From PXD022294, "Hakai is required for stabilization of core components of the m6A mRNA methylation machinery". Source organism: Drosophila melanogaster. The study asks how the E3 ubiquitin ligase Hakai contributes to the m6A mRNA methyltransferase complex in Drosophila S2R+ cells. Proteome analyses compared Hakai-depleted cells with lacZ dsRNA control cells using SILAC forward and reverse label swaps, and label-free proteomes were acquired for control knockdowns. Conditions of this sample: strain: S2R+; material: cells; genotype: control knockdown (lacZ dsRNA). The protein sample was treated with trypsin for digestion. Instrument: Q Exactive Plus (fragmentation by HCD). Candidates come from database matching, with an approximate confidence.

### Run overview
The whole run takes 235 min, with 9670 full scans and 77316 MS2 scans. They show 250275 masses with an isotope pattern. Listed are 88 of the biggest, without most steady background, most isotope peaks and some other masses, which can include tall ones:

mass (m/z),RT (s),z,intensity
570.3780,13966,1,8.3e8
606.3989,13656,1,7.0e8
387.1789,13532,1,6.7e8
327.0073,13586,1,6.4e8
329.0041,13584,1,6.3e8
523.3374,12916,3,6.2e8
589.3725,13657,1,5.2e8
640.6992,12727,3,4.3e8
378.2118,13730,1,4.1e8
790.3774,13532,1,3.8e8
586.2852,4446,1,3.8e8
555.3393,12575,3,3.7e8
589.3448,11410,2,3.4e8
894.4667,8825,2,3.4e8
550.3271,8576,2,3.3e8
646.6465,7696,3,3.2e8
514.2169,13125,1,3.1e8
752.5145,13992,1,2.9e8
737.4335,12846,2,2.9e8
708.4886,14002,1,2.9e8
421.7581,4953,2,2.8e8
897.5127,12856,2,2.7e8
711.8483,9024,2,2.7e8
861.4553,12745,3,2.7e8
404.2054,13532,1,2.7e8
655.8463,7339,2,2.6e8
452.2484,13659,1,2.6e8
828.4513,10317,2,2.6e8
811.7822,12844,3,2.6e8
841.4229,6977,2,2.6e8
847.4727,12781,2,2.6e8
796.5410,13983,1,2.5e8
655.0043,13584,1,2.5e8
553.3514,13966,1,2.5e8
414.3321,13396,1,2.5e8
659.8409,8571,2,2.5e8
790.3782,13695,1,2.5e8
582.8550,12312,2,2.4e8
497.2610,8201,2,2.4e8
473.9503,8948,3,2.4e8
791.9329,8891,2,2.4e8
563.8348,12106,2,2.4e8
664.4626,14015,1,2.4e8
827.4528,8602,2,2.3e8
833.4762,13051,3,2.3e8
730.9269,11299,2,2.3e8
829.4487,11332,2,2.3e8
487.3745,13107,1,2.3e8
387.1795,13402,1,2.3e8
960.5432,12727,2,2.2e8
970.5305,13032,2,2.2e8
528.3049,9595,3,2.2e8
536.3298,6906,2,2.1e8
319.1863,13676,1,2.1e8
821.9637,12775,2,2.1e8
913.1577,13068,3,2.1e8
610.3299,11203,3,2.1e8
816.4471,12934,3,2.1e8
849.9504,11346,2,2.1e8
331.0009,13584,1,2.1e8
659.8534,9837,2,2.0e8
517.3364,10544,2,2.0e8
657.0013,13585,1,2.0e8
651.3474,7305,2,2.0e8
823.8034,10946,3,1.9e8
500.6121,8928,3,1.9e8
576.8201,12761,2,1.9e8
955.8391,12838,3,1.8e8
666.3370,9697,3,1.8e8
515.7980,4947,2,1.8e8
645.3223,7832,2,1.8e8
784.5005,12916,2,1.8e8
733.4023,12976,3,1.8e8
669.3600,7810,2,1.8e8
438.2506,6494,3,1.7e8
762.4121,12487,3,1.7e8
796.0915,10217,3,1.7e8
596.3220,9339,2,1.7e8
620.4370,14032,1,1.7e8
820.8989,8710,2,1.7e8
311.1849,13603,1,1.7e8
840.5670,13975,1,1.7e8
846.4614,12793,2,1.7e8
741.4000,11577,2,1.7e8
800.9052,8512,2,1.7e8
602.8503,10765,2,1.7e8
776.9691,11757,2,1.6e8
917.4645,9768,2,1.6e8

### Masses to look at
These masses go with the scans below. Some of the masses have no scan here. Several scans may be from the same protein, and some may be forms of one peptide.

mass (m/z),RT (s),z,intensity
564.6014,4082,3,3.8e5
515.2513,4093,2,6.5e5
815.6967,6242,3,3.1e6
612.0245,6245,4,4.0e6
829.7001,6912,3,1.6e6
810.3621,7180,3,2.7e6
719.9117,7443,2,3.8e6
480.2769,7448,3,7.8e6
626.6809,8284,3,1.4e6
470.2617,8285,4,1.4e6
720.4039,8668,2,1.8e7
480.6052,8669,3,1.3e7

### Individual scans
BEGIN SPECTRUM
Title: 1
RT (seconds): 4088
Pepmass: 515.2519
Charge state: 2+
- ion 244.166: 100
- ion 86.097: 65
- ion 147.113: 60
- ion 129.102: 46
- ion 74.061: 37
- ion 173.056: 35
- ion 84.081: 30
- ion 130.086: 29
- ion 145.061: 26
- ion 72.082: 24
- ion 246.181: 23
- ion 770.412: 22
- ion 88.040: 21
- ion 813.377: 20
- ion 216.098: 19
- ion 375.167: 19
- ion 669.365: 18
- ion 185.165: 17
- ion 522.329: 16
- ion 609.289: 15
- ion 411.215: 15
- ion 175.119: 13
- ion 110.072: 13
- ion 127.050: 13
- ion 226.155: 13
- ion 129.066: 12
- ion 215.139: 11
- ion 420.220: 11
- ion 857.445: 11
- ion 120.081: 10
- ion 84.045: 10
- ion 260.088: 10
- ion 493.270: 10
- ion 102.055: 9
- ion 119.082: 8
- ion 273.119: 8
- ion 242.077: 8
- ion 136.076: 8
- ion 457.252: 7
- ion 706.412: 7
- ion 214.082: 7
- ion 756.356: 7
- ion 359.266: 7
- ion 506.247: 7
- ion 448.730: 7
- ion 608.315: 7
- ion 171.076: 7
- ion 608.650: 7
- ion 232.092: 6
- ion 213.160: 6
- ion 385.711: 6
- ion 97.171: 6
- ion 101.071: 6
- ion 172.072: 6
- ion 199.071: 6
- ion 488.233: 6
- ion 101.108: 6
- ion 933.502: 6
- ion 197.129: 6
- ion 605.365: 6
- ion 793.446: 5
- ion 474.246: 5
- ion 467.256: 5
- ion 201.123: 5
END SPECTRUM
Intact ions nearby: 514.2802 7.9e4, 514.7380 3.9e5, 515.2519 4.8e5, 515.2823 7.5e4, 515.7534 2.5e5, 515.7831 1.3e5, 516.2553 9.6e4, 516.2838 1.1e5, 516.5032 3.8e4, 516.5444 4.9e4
Peak identities:
147.113: y(1) +K
246.181: y(2) +V
359.266: y(3) +L
522.329: y(4) +Y
669.365: y(5) +M[Oxidation]
770.412: y(6) +T
385.711: y(6) 2+
857.445: y(7) +S
173.056: b(2) +DG
260.088: b(3) +S
129.102: y(1)-H2O
130.086: y(1)-NH3
605.365: y(5)-CH4SO
706.412: y(6)-CH4SO
793.446: y(7)-CH4SO
420.220: y(7)-H2O 2+
448.730: y(8)-H2O 2+
242.077: b(3)-H2O
88.040: a(1)
145.061: a(2)
232.092: a(3)
506.247: precursor-H2O 2+
185.165: LV-CO internal
213.160: LV internal
72.082: imm(V)
74.061: imm(T)
84.081: imm(K-NH3)
86.097: imm(L/I)
101.108: imm(K)
136.076: imm(Y)
Sequence: DGSTM[Oxidation]YLVK (very high, 99%)
Apparently also in the isolation window: TNGFSYDPK (2+), giving b(2) 216.098, y(2) 244.166, b(3) 273.119, y(5) 609.289, y(6) 756.356, y(7) 813.377

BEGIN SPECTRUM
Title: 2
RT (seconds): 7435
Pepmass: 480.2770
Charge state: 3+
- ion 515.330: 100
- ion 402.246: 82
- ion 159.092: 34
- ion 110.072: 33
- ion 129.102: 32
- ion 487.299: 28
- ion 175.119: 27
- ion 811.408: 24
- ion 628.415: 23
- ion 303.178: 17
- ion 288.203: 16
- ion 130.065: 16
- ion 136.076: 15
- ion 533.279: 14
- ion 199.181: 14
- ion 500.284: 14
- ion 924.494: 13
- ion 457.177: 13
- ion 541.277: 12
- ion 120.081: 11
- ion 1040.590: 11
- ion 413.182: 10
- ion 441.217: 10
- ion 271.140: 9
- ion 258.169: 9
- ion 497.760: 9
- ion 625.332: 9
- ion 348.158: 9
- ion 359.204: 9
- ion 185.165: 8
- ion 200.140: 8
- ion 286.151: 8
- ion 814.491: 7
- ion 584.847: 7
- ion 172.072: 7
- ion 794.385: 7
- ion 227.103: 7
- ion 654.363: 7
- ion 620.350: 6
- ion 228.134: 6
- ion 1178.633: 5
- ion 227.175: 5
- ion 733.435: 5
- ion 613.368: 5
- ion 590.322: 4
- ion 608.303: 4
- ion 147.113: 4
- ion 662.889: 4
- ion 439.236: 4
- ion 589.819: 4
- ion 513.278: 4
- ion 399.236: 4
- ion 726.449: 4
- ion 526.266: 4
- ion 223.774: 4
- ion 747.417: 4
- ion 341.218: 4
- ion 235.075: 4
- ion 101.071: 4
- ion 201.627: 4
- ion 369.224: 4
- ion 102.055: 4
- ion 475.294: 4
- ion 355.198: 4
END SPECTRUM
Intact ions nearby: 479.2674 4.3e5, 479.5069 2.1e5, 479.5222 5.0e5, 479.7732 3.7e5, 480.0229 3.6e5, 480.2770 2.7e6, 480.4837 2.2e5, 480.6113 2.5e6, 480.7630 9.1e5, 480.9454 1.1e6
Peak identities:
175.119: y(1) +R
303.178: y(2) +Q
402.246: y(3) +V
201.627: y(3) 2+
515.330: y(4) +I
258.169: y(4) 2+
628.415: y(5) +L
814.491: y(6) +W
1040.590: y(8) +PE
584.847: y(9) 2+ +K
662.889: y(11) 2+ +GV
172.072: b(2) +NG
271.140: b(3) +V
399.236: b(4) +K
625.332: b(6) +PE
811.408: b(7) +W
924.494: b(8) +L
286.151: y(2)-NH3
608.303: b(6)-NH3
794.385: b(7)-NH3
199.181: LI-CO internal
200.140: VQ-CO internal
227.103: PE internal
227.175: LI internal
228.134: VQ internal
341.218: IVQ internal
355.198: KPE internal
413.182: PEW internal
526.266: PEWL internal
541.277: KPEW internal
101.071: imm(Q)
102.055: imm(E)
159.092: imm(W)
Sequence: NGVKPEWLIVQR (very high, 99%)

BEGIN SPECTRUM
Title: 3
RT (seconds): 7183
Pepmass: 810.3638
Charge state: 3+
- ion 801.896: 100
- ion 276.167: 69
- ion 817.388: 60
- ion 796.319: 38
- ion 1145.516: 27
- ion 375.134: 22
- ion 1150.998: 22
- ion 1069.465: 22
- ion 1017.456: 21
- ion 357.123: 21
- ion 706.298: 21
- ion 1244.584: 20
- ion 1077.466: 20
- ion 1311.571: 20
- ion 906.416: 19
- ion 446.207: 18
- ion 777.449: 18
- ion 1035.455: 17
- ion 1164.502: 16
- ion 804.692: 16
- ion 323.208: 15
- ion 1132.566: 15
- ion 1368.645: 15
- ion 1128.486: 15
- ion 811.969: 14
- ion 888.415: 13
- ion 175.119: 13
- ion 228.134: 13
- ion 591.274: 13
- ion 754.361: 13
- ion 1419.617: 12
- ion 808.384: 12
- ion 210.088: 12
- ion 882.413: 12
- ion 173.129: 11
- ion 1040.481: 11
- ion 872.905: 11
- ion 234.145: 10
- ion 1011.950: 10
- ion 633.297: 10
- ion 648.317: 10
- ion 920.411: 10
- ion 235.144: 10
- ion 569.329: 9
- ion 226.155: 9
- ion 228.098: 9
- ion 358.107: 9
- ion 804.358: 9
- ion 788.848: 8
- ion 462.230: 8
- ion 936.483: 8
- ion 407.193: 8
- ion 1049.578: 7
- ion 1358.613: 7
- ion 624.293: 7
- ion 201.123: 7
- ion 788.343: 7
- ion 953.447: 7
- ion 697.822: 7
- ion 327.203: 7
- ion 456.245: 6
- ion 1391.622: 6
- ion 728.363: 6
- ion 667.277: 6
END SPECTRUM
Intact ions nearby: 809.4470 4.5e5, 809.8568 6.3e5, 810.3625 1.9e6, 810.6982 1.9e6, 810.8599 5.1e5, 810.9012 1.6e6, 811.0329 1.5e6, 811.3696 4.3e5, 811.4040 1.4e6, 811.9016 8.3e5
Peak identities:
175.119: y(1) +R
276.167: y(2) +T
462.230: y(4) +AD
591.274: y(5) +E
706.298: y(6) +D
906.416: y(8) +SL
1035.455: y(9) +E
1164.502: y(10) +E
1311.571: y(11) +F
817.388: y(14) 2+ +PPK
1011.950: y(17) 2+ +MEE
1069.465: y(18) 2+ +D
1150.998: y(19) 2+ +Y
407.193: b(3) +KYD
667.277: b(5) +ME
796.319: b(6) +E
633.297: b(10) 2+
697.822: b(11) 2+ +E
1077.466: b(18) 2+
1017.456: y(9)-H2O
808.384: y(14)-H2O 2+
872.905: y(15)-H2O 2+
624.293: b(10)-H2O 2+
804.358: precursor-H2O 3+
804.692: precursor-NH3 3+
173.129: SL-CO internal
201.123: SL internal
226.155: PK internal
323.208: PPK internal
728.363: PPKFEE internal
Sequence: KYDMEEPPKFEESLDEADTR (very high, 99%)

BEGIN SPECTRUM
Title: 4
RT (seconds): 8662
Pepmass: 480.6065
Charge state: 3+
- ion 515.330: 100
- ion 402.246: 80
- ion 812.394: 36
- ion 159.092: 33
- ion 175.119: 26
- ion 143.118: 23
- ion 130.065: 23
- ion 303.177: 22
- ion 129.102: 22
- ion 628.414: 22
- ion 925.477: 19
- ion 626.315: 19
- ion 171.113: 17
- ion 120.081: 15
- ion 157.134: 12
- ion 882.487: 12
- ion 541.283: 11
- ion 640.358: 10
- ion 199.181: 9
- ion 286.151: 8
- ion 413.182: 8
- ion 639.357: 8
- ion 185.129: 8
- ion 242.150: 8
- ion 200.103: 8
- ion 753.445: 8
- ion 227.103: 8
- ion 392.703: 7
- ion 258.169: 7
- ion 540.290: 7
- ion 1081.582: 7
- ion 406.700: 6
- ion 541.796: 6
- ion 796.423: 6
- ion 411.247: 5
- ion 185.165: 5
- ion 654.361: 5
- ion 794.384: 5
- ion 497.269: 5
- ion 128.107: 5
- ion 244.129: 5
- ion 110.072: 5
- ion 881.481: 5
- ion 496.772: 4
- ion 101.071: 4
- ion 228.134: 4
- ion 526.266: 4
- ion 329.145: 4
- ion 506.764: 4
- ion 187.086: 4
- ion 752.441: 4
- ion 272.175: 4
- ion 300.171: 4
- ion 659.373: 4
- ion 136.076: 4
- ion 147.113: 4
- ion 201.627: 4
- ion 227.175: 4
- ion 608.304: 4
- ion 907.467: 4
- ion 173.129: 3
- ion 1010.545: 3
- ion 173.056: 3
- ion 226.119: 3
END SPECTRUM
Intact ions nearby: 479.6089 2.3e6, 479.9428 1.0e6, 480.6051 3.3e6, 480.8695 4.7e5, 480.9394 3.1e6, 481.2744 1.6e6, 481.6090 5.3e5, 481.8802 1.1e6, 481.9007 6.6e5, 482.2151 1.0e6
Relative to scan 2, this peptide measures about 0.99 Da heavier. The peaks in common include scan 2's y(1), y(2), y(3), y(3) 2+, y(4), y(4) 2+ and y(5). Moved by the same mass: that scan's b(2) to 173.056, b(6) to 626.315, b(7) to 812.394, b(8) to 925.477.
Peak identities:
175.119: y(1) +R
303.177: y(2) +Q
402.246: y(3) +V
201.627: y(3) 2+
515.330: y(4) +I
258.169: y(4) 2+
628.414: y(5) +L
173.056: b(2) +N[Deamidated]G
497.269: b(5) +VKP
626.315: b(6) +E
812.394: b(7) +W
406.700: b(7) 2+
925.477: b(8) +L
286.151: y(2)-NH3
608.304: b(6)-H2O
794.384: b(7)-H2O
907.467: b(8)-H2O
244.129: a(3)
199.181: LI-CO internal
227.103: PE internal
227.175: LI internal
228.134: VQ internal
272.175: WL-CO internal
300.171: WL internal
413.182: PEW internal
526.266: PEWL internal
101.071: imm(Q)
159.092: imm(W)
Sequence: N[Deamidated]GVKPEWLIVQR (very high, 99%)

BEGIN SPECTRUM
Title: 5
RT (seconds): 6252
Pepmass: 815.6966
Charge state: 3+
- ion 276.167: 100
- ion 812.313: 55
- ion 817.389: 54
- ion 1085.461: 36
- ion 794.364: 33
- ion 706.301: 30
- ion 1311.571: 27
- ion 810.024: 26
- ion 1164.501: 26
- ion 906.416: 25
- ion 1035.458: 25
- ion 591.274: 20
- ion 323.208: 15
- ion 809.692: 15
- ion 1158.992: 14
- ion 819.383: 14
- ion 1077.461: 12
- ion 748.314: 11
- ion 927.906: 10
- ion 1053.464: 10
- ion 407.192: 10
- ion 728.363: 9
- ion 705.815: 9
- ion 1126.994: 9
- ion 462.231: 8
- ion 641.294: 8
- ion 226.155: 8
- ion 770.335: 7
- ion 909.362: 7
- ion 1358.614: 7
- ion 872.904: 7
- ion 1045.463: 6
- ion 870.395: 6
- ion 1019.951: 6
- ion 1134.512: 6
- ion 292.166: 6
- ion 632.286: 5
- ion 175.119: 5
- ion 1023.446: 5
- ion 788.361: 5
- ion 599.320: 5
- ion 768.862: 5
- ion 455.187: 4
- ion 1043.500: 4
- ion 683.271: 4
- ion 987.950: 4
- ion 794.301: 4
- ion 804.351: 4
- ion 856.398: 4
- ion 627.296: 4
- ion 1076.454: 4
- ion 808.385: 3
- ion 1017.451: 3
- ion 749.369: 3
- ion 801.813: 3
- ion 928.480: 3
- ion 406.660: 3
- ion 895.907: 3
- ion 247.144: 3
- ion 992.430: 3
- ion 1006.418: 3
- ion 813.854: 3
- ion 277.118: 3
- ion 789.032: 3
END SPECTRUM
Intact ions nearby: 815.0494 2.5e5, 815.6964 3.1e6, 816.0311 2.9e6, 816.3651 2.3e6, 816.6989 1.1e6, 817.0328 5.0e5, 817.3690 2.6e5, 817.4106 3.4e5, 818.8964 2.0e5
Relative to scan 3, this peptide measures about 16.00 Da heavier. Shared peaks include that scan's y(4), y(5), y(6), y(8), y(9), y(10), y(11) and y(14) 2+. Shifted by that mass, divided by the ion's charge: that scan's b(5) to 683.271, b(6) to 812.313, b(10) 2+ to 641.294, b(11) 2+ to 705.815, b(18) 2+ to 1085.461.
Peak identities:
175.119: y(1) +R
276.167: y(2) +T
462.231: y(4) +AD
591.274: y(5) +E
706.301: y(6) +D
819.383: y(7) +L
906.416: y(8) +S
1035.458: y(9) +E
1164.501: y(10) +E
1311.571: y(11) +F
768.862: y(13) 2+ +PK
817.389: y(14) 2+ +P
1019.951: y(17) 2+ +M[Oxidation]EE
1077.461: y(18) 2+ +D
1158.992: y(19) 2+ +Y
292.166: b(2) +KY
407.192: b(3) +D
683.271: b(5) +M[Oxidation]E
812.313: b(6) +E
406.660: b(6) 2+
909.362: b(7) +P
455.187: b(7) 2+
1006.418: b(8) +P
1134.512: b(9) +K
641.294: b(10) 2+ +F
705.815: b(11) 2+ +E
770.335: b(12) 2+ +E
813.854: b(13) 2+ +S
870.395: b(14) 2+ +L
927.906: b(15) 2+ +D
992.430: b(16) 2+ +E
1085.461: b(18) 2+ +AD
1017.451: y(9)-H2O
808.385: y(14)-H2O 2+
872.904: y(15)-H2O 2+
987.950: y(17)-CH4SO 2+
1045.463: y(18)-CH4SO 2+
1126.994: y(19)-CH4SO 2+
748.314: b(6)-CH4SO
794.301: b(6)-H2O
632.286: b(10)-H2O 2+
1076.454: b(18)-H2O 2+
794.364: precursor-CH4SO 3+
809.692: precursor-H2O 3+
810.024: precursor-NH3 3+
226.155: PK internal
277.118: FE internal
323.208: PPK internal
599.320: PPKFE internal
728.363: PPKFEE internal
Sequence: KYDM[Oxidation]EEPPKFEESLDEADTR (very high, 99%)

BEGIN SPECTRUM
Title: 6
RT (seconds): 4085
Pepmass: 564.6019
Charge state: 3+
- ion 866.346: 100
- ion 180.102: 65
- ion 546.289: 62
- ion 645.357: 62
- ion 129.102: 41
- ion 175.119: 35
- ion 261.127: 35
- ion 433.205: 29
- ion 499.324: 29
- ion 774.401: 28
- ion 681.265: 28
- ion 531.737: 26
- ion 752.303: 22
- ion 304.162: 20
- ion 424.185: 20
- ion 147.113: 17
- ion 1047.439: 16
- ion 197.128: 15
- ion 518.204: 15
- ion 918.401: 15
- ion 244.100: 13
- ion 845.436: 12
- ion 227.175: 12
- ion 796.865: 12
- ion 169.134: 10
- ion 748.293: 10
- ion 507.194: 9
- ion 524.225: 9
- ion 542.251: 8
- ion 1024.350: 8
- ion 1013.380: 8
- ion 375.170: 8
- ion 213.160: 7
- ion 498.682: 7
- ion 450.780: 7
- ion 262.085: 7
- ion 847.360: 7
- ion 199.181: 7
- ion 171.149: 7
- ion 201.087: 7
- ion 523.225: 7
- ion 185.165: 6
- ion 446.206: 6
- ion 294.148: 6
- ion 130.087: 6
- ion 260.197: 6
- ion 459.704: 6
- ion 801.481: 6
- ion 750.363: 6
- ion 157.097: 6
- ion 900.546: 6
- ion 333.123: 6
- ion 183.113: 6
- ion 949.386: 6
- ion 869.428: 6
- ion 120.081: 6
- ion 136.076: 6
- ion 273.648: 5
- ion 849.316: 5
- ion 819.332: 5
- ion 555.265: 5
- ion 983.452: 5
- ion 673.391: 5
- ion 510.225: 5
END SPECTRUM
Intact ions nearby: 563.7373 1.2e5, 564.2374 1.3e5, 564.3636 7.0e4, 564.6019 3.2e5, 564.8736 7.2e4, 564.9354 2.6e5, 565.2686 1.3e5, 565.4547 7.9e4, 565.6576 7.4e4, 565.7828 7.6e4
Peak identities:
175.119: y(1) +R
304.162: y(2) +E
433.205: y(3) +E
546.289: y(4) +L
273.648: y(4) 2+
645.357: y(5) +V
774.401: y(6) +E
845.436: y(7) +A
796.865: y(14) 2+
157.097: b(2) +VG
847.360: b(8)
424.185: b(8) 2+
918.401: b(9) +A
459.704: b(9) 2+
1047.439: b(10) +E
524.225: b(10) 2+
129.102: a(2)
Sequence: VGM[Oxidation]KANDDAEVLEER (very high, 99%)
Apparently also in the isolation window: LM[Oxidation]NAYC[Nethylmaleimide]DR (2+), giving b(2) 261.127, b(3) 375.170, b(4) 446.206, y(3) 518.204, y(4) 681.265, y(5) 752.303, y(6) 866.346, y(7) 1013.380

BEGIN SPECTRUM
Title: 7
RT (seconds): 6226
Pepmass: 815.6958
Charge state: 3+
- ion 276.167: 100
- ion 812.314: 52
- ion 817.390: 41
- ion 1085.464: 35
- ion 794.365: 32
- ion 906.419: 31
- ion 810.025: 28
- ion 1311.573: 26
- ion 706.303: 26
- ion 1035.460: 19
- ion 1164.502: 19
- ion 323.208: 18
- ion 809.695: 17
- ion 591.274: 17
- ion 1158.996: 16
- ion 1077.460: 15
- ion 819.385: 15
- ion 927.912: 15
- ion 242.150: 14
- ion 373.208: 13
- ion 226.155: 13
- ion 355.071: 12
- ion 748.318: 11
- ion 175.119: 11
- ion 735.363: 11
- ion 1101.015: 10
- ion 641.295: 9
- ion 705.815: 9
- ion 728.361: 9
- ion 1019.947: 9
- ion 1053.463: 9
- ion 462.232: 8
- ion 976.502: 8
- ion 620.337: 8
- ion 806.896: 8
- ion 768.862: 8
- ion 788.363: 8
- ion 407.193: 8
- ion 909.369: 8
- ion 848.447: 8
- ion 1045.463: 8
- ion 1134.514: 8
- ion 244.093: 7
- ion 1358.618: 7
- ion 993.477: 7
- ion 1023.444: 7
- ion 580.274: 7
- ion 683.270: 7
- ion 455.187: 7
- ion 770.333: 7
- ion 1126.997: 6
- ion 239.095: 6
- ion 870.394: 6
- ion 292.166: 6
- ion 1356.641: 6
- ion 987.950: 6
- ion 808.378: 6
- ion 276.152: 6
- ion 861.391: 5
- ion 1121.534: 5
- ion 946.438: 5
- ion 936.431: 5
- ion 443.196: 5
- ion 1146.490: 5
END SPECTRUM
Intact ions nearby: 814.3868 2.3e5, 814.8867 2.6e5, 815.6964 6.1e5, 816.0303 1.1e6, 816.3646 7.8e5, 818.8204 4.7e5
Same precursor as scan 5 and at about the same time. Shared peaks include scan 5's y(9), y(10), y(11), y(13) 2+, y(14) 2+, y(17) 2+, y(18) 2+ and y(19) 2+.
Peak identities:
175.119: y(1) +R
276.167: y(2) +T
462.232: y(4) +AD
591.274: y(5) +E
706.303: y(6) +D
819.385: y(7) +L
906.419: y(8) +S
1035.460: y(9) +E
1164.502: y(10) +E
1311.573: y(11) +F
768.862: y(13) 2+ +PK
817.390: y(14) 2+ +P
946.438: y(16) 2+ +EE
1019.947: y(17) 2+ +M[Oxidation]
1077.460: y(18) 2+ +D
1158.996: y(19) 2+ +Y
292.166: b(2) +KY
407.193: b(3) +D
683.270: b(5) +M[Oxidation]E
812.314: b(6) +E
909.369: b(7) +P
455.187: b(7) 2+
1134.514: b(9) +PK
641.295: b(10) 2+ +F
705.815: b(11) 2+ +E
770.333: b(12) 2+ +E
870.394: b(14) 2+ +SL
927.912: b(15) 2+ +D
1085.464: b(18) 2+ +EAD
1146.490: y(10)-H2O
808.378: y(14)-H2O 2+
987.950: y(17)-CH4SO 2+
1045.463: y(18)-CH4SO 2+
1126.997: y(19)-CH4SO 2+
748.318: b(6)-CH4SO
861.391: b(14)-H2O 2+
794.365: precursor-CH4SO 3+
809.695: precursor-H2O 3+
810.025: precursor-NH3 3+
226.155: PK internal
323.208: PPK internal
728.361: PPKFEE internal
Sequence: KYDM[Oxidation]EEPPKFEESLDEADTR (very high, 99%)

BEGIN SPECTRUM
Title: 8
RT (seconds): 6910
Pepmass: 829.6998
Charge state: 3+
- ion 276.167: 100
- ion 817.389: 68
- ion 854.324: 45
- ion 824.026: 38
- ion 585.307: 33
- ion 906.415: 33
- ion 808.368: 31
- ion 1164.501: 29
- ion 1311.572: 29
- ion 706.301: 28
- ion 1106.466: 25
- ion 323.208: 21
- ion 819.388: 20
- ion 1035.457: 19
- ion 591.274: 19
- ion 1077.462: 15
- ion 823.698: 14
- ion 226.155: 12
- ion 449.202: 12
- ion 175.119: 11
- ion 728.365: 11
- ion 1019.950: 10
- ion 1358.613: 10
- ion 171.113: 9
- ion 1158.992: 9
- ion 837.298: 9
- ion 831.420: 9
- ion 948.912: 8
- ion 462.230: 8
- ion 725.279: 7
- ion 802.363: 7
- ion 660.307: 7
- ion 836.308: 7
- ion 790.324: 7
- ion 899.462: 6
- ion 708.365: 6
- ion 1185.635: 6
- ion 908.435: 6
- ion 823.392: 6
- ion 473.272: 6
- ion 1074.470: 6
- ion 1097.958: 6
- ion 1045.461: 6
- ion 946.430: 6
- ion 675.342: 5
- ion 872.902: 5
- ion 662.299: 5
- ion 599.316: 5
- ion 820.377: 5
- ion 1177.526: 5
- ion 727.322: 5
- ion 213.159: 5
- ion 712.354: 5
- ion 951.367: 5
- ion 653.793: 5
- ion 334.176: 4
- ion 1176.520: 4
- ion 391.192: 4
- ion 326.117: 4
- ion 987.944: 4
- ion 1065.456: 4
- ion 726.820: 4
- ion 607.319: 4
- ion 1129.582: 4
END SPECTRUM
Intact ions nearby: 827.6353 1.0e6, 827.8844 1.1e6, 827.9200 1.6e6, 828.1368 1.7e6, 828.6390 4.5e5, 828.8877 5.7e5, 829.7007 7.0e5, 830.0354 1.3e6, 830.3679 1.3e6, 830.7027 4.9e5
Compared with scan 5, this peptide measures about 42.01 Da heavier. Shared peaks include that scan's y(8), y(9), y(10), y(11), y(14) 2+, y(17) 2+, y(18) 2+ and y(19) 2+. Moved by the same mass: scan 5's b(2) to 334.176, b(3) to 449.202, b(5) to 725.279, b(6) to 854.324, b(7) to 951.367.
Peak identities:
175.119: y(1) +R
276.167: y(2) +T
391.192: y(3) +D
462.230: y(4) +A
591.274: y(5) +E
706.301: y(6) +D
819.388: y(7) +L
906.415: y(8) +S
1035.457: y(9) +E
1164.501: y(10) +E
1311.572: y(11) +F
817.389: y(14) 2+ +PPK
946.430: y(16) 2+ +EE
1019.950: y(17) 2+ +M[Oxidation]
1077.462: y(18) 2+ +D
1158.992: y(19) 2+ +Y
171.113: b(1) +[Acetyl]-K
334.176: b(2) +Y
449.202: b(3) +D
725.279: b(5) +M[Oxidation]E
854.324: b(6) +E
951.367: b(7) +P
1176.520: b(9) +PK
662.299: b(10) 2+ +F
726.820: b(11) 2+ +E
948.912: b(15) 2+
1106.466: b(18) 2+ +EAD
802.363: y(7)-NH3
872.902: y(15)-H2O 2+
987.944: y(17)-CH4SO 2+
1045.461: y(18)-CH4SO 2+
790.324: b(6)-CH4SO
836.308: b(6)-H2O
837.298: b(6)-NH3
653.793: b(10)-NH3 2+
1097.958: b(18)-NH3 2+
808.368: precursor-CH4SO 3+
823.698: precursor-H2O 3+
824.026: precursor-NH3 3+
226.155: PK internal
323.208: PPK internal
599.316: PPKFE internal
728.365: PPKFEE internal
727.322: b(11) 2+ 13C
1177.526: b(9) 13C
Sequence: [Acetyl]-KYDM[Oxidation]EEPPKFEESLDEADTR (high, 90%)

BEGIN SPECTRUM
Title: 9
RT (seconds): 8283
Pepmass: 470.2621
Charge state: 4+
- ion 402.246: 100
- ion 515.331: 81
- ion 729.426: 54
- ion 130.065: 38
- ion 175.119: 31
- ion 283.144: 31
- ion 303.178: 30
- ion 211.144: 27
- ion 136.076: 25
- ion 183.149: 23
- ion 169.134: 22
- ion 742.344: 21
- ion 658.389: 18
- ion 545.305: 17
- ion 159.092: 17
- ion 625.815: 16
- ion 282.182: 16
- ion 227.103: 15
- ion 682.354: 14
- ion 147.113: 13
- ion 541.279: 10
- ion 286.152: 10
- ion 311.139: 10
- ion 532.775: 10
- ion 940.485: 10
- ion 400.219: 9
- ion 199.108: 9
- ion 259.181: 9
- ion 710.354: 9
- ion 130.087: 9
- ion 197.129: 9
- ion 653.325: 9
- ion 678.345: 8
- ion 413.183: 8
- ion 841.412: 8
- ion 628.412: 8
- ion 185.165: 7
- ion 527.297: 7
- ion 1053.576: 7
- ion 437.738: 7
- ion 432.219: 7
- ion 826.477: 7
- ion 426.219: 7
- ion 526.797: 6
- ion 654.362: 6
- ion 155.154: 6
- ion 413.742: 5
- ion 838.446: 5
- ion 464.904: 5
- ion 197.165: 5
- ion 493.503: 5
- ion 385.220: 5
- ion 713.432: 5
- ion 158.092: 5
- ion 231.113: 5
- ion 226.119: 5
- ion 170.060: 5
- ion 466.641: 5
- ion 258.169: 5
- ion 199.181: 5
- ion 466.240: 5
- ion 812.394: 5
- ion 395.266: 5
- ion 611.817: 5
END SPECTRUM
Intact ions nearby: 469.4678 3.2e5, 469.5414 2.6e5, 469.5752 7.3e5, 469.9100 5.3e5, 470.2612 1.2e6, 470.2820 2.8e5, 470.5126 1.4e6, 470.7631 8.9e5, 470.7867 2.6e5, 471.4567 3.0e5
Compared with scan 4, this peptide measures about 438.22 Da heavier. Shared peaks include scan 4's y(1), y(2), y(3), y(4), y(4) 2+ and y(5). Moved by the same mass, divided by the ion's charge: that scan's b(7) 2+ to 625.815 (b(10) 2+ here).
Peak identities:
175.119: y(1) +R
303.178: y(2) +Q
402.246: y(3) +V
515.331: y(4) +I
258.169: y(4) 2+
628.412: y(5) +L
311.139: b(2) +FY
710.354: b(6)
838.446: b(7) +K
532.775: b(9) 2+ +PE
625.815: b(10) 2+ +W
682.354: b(11) 2+ +L
158.092: y(1)-NH3
286.152: y(2)-NH3
385.220: y(3)-NH3
283.144: a(2)
199.108: PE-CO internal
227.103: PE internal
400.219: KN[Deamidated]GV internal
413.183: PEW internal
541.279: KPEW internal
136.076: imm(Y)
159.092: imm(W)
Sequence: FYKN[Deamidated]GVKPEWLIVQR (high, 95%)

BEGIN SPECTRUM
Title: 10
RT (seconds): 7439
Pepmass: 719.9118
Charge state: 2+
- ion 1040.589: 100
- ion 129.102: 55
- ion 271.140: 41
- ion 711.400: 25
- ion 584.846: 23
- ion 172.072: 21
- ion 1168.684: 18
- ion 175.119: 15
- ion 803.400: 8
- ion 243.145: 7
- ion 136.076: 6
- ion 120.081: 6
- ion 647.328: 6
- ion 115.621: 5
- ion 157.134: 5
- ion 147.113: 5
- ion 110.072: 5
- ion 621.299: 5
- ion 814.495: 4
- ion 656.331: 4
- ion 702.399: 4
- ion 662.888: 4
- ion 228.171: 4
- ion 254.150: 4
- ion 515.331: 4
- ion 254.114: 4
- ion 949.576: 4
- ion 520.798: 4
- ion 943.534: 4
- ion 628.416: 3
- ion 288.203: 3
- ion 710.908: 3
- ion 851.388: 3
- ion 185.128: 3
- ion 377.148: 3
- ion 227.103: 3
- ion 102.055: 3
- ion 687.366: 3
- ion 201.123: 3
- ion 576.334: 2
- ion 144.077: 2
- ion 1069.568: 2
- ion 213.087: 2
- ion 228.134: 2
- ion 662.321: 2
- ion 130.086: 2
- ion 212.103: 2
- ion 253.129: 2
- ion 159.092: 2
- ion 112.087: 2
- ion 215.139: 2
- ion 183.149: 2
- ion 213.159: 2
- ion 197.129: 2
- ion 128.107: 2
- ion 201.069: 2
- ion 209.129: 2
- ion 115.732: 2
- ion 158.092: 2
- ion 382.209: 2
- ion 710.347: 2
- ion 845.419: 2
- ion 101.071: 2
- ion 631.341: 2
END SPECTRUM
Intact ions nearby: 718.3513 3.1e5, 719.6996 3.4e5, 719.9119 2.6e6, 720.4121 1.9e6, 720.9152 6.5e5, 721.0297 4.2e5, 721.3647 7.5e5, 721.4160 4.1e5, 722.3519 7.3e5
Same neutral mass as scan 2, at another charge and at about the same time. Shared peaks include scan 2's b(3), y(1), y(4), y(5), y(6), y(8), y(9) 2+ and y(11) 2+.
Peak identities:
175.119: y(1) +R
515.331: y(4) +IVQ
628.416: y(5) +L
814.495: y(6) +W
943.534: y(7) +E
1040.589: y(8) +P
520.798: y(8) 2+
1168.684: y(9) +K
584.846: y(9) 2+
662.888: y(11) 2+ +GV
172.072: b(2) +NG
271.140: b(3) +V
158.092: y(1)-NH3
576.334: y(9)-NH3 2+
253.129: b(3)-H2O
254.114: b(3)-NH3
382.209: b(4)-NH3
144.077: a(2)
243.145: a(3)
710.908: precursor-H2O 2+
711.400: precursor-NH3 2+
213.159: IV internal
227.103: PE internal
228.134: VQ internal
228.171: VK internal
101.071: imm(Q)
102.055: imm(E)
112.087: imm(R-NH3)
159.092: imm(W)
Sequence: NGVKPEWLIVQR (very high, 99%)

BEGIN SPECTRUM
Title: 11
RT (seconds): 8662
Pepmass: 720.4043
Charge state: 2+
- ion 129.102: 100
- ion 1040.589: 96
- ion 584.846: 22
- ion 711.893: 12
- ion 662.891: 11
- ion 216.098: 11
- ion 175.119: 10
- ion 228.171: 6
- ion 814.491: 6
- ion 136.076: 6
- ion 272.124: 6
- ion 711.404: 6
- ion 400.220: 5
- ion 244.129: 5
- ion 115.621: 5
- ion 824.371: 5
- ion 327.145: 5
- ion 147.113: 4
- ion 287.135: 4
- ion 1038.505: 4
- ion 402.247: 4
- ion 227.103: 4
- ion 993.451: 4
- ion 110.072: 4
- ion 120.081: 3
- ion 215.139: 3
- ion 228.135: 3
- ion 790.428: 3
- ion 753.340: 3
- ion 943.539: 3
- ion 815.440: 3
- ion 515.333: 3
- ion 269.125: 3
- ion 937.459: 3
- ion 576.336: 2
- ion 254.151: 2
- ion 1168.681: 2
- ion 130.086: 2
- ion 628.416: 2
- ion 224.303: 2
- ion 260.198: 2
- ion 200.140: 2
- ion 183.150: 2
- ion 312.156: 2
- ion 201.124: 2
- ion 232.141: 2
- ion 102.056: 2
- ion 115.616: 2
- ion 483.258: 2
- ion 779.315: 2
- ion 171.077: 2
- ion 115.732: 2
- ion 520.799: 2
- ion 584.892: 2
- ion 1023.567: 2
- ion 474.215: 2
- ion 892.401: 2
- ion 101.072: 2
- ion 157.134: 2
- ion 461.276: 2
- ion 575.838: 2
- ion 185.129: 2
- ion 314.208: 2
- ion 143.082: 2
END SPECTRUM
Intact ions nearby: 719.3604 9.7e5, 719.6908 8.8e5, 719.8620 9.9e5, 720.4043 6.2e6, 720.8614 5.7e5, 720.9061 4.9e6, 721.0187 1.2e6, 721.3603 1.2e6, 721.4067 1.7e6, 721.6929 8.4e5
Same neutral mass as scan 4, in a different charge state and at about the same time. Recurring here: that scan's y(1), y(3), y(4) and y(5).
Peak identities:
175.119: y(1) +R
402.247: y(3) +VQ
515.333: y(4) +I
628.416: y(5) +L
814.491: y(6) +W
943.539: y(7) +E
1040.589: y(8) +P
520.799: y(8) 2+
1168.681: y(9) +K
584.846: y(9) 2+
662.891: y(11) 2+ +GV
272.124: b(3) +N[Deamidated]GV
400.220: b(4) +K
1023.567: y(8)-NH3
575.838: y(9)-H2O 2+
576.336: y(9)-NH3 2+
244.129: a(3)
711.404: precursor-H2O 2+
711.893: precursor-NH3 2+
200.140: VQ-CO internal
227.103: PE internal
228.135: VQ internal
228.171: VK internal
101.072: imm(Q)
102.056: imm(E)
Sequence: N[Deamidated]GVKPEWLIVQR (very high, 99%)

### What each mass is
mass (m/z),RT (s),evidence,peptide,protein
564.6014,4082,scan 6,VGM[Oxidation]KANDDAEVLEER,Mi-2
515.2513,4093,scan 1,DGSTM[Oxidation]YLVK,Mi-2
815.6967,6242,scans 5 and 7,KYDM[Oxidation]EEPPKFEESLDEADTR,Mi-2
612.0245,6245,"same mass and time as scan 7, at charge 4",KYDM[Oxidation]EEPPKFEESLDEADTR,Mi-2
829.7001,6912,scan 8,[Acetyl]-KYDM[Oxidation]EEPPKFEESLDEADTR,Mi-2
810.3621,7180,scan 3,KYDMEEPPKFEESLDEADTR,Mi-2
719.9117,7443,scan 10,NGVKPEWLIVQR,Mi-2
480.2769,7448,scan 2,NGVKPEWLIVQR,Mi-2
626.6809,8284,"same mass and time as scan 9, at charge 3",FYKN[Deamidated]GVKPEWLIVQR,Mi-2
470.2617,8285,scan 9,FYKN[Deamidated]GVKPEWLIVQR,Mi-2
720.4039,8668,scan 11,N[Deamidated]GVKPEWLIVQR,Mi-2
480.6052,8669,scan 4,N[Deamidated]GVKPEWLIVQR,Mi-2

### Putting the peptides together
- Scans 1, 2, 3, 4, 5, 6, 7, 8, 9, 10 and 11: 5 peptides of Chromodomain-helicase-DNA-binding protein Mi-2 homolog (Mi-2, O97159). These scans cover residues 557-576, 587-616 and 625-633 of its 1982 residues.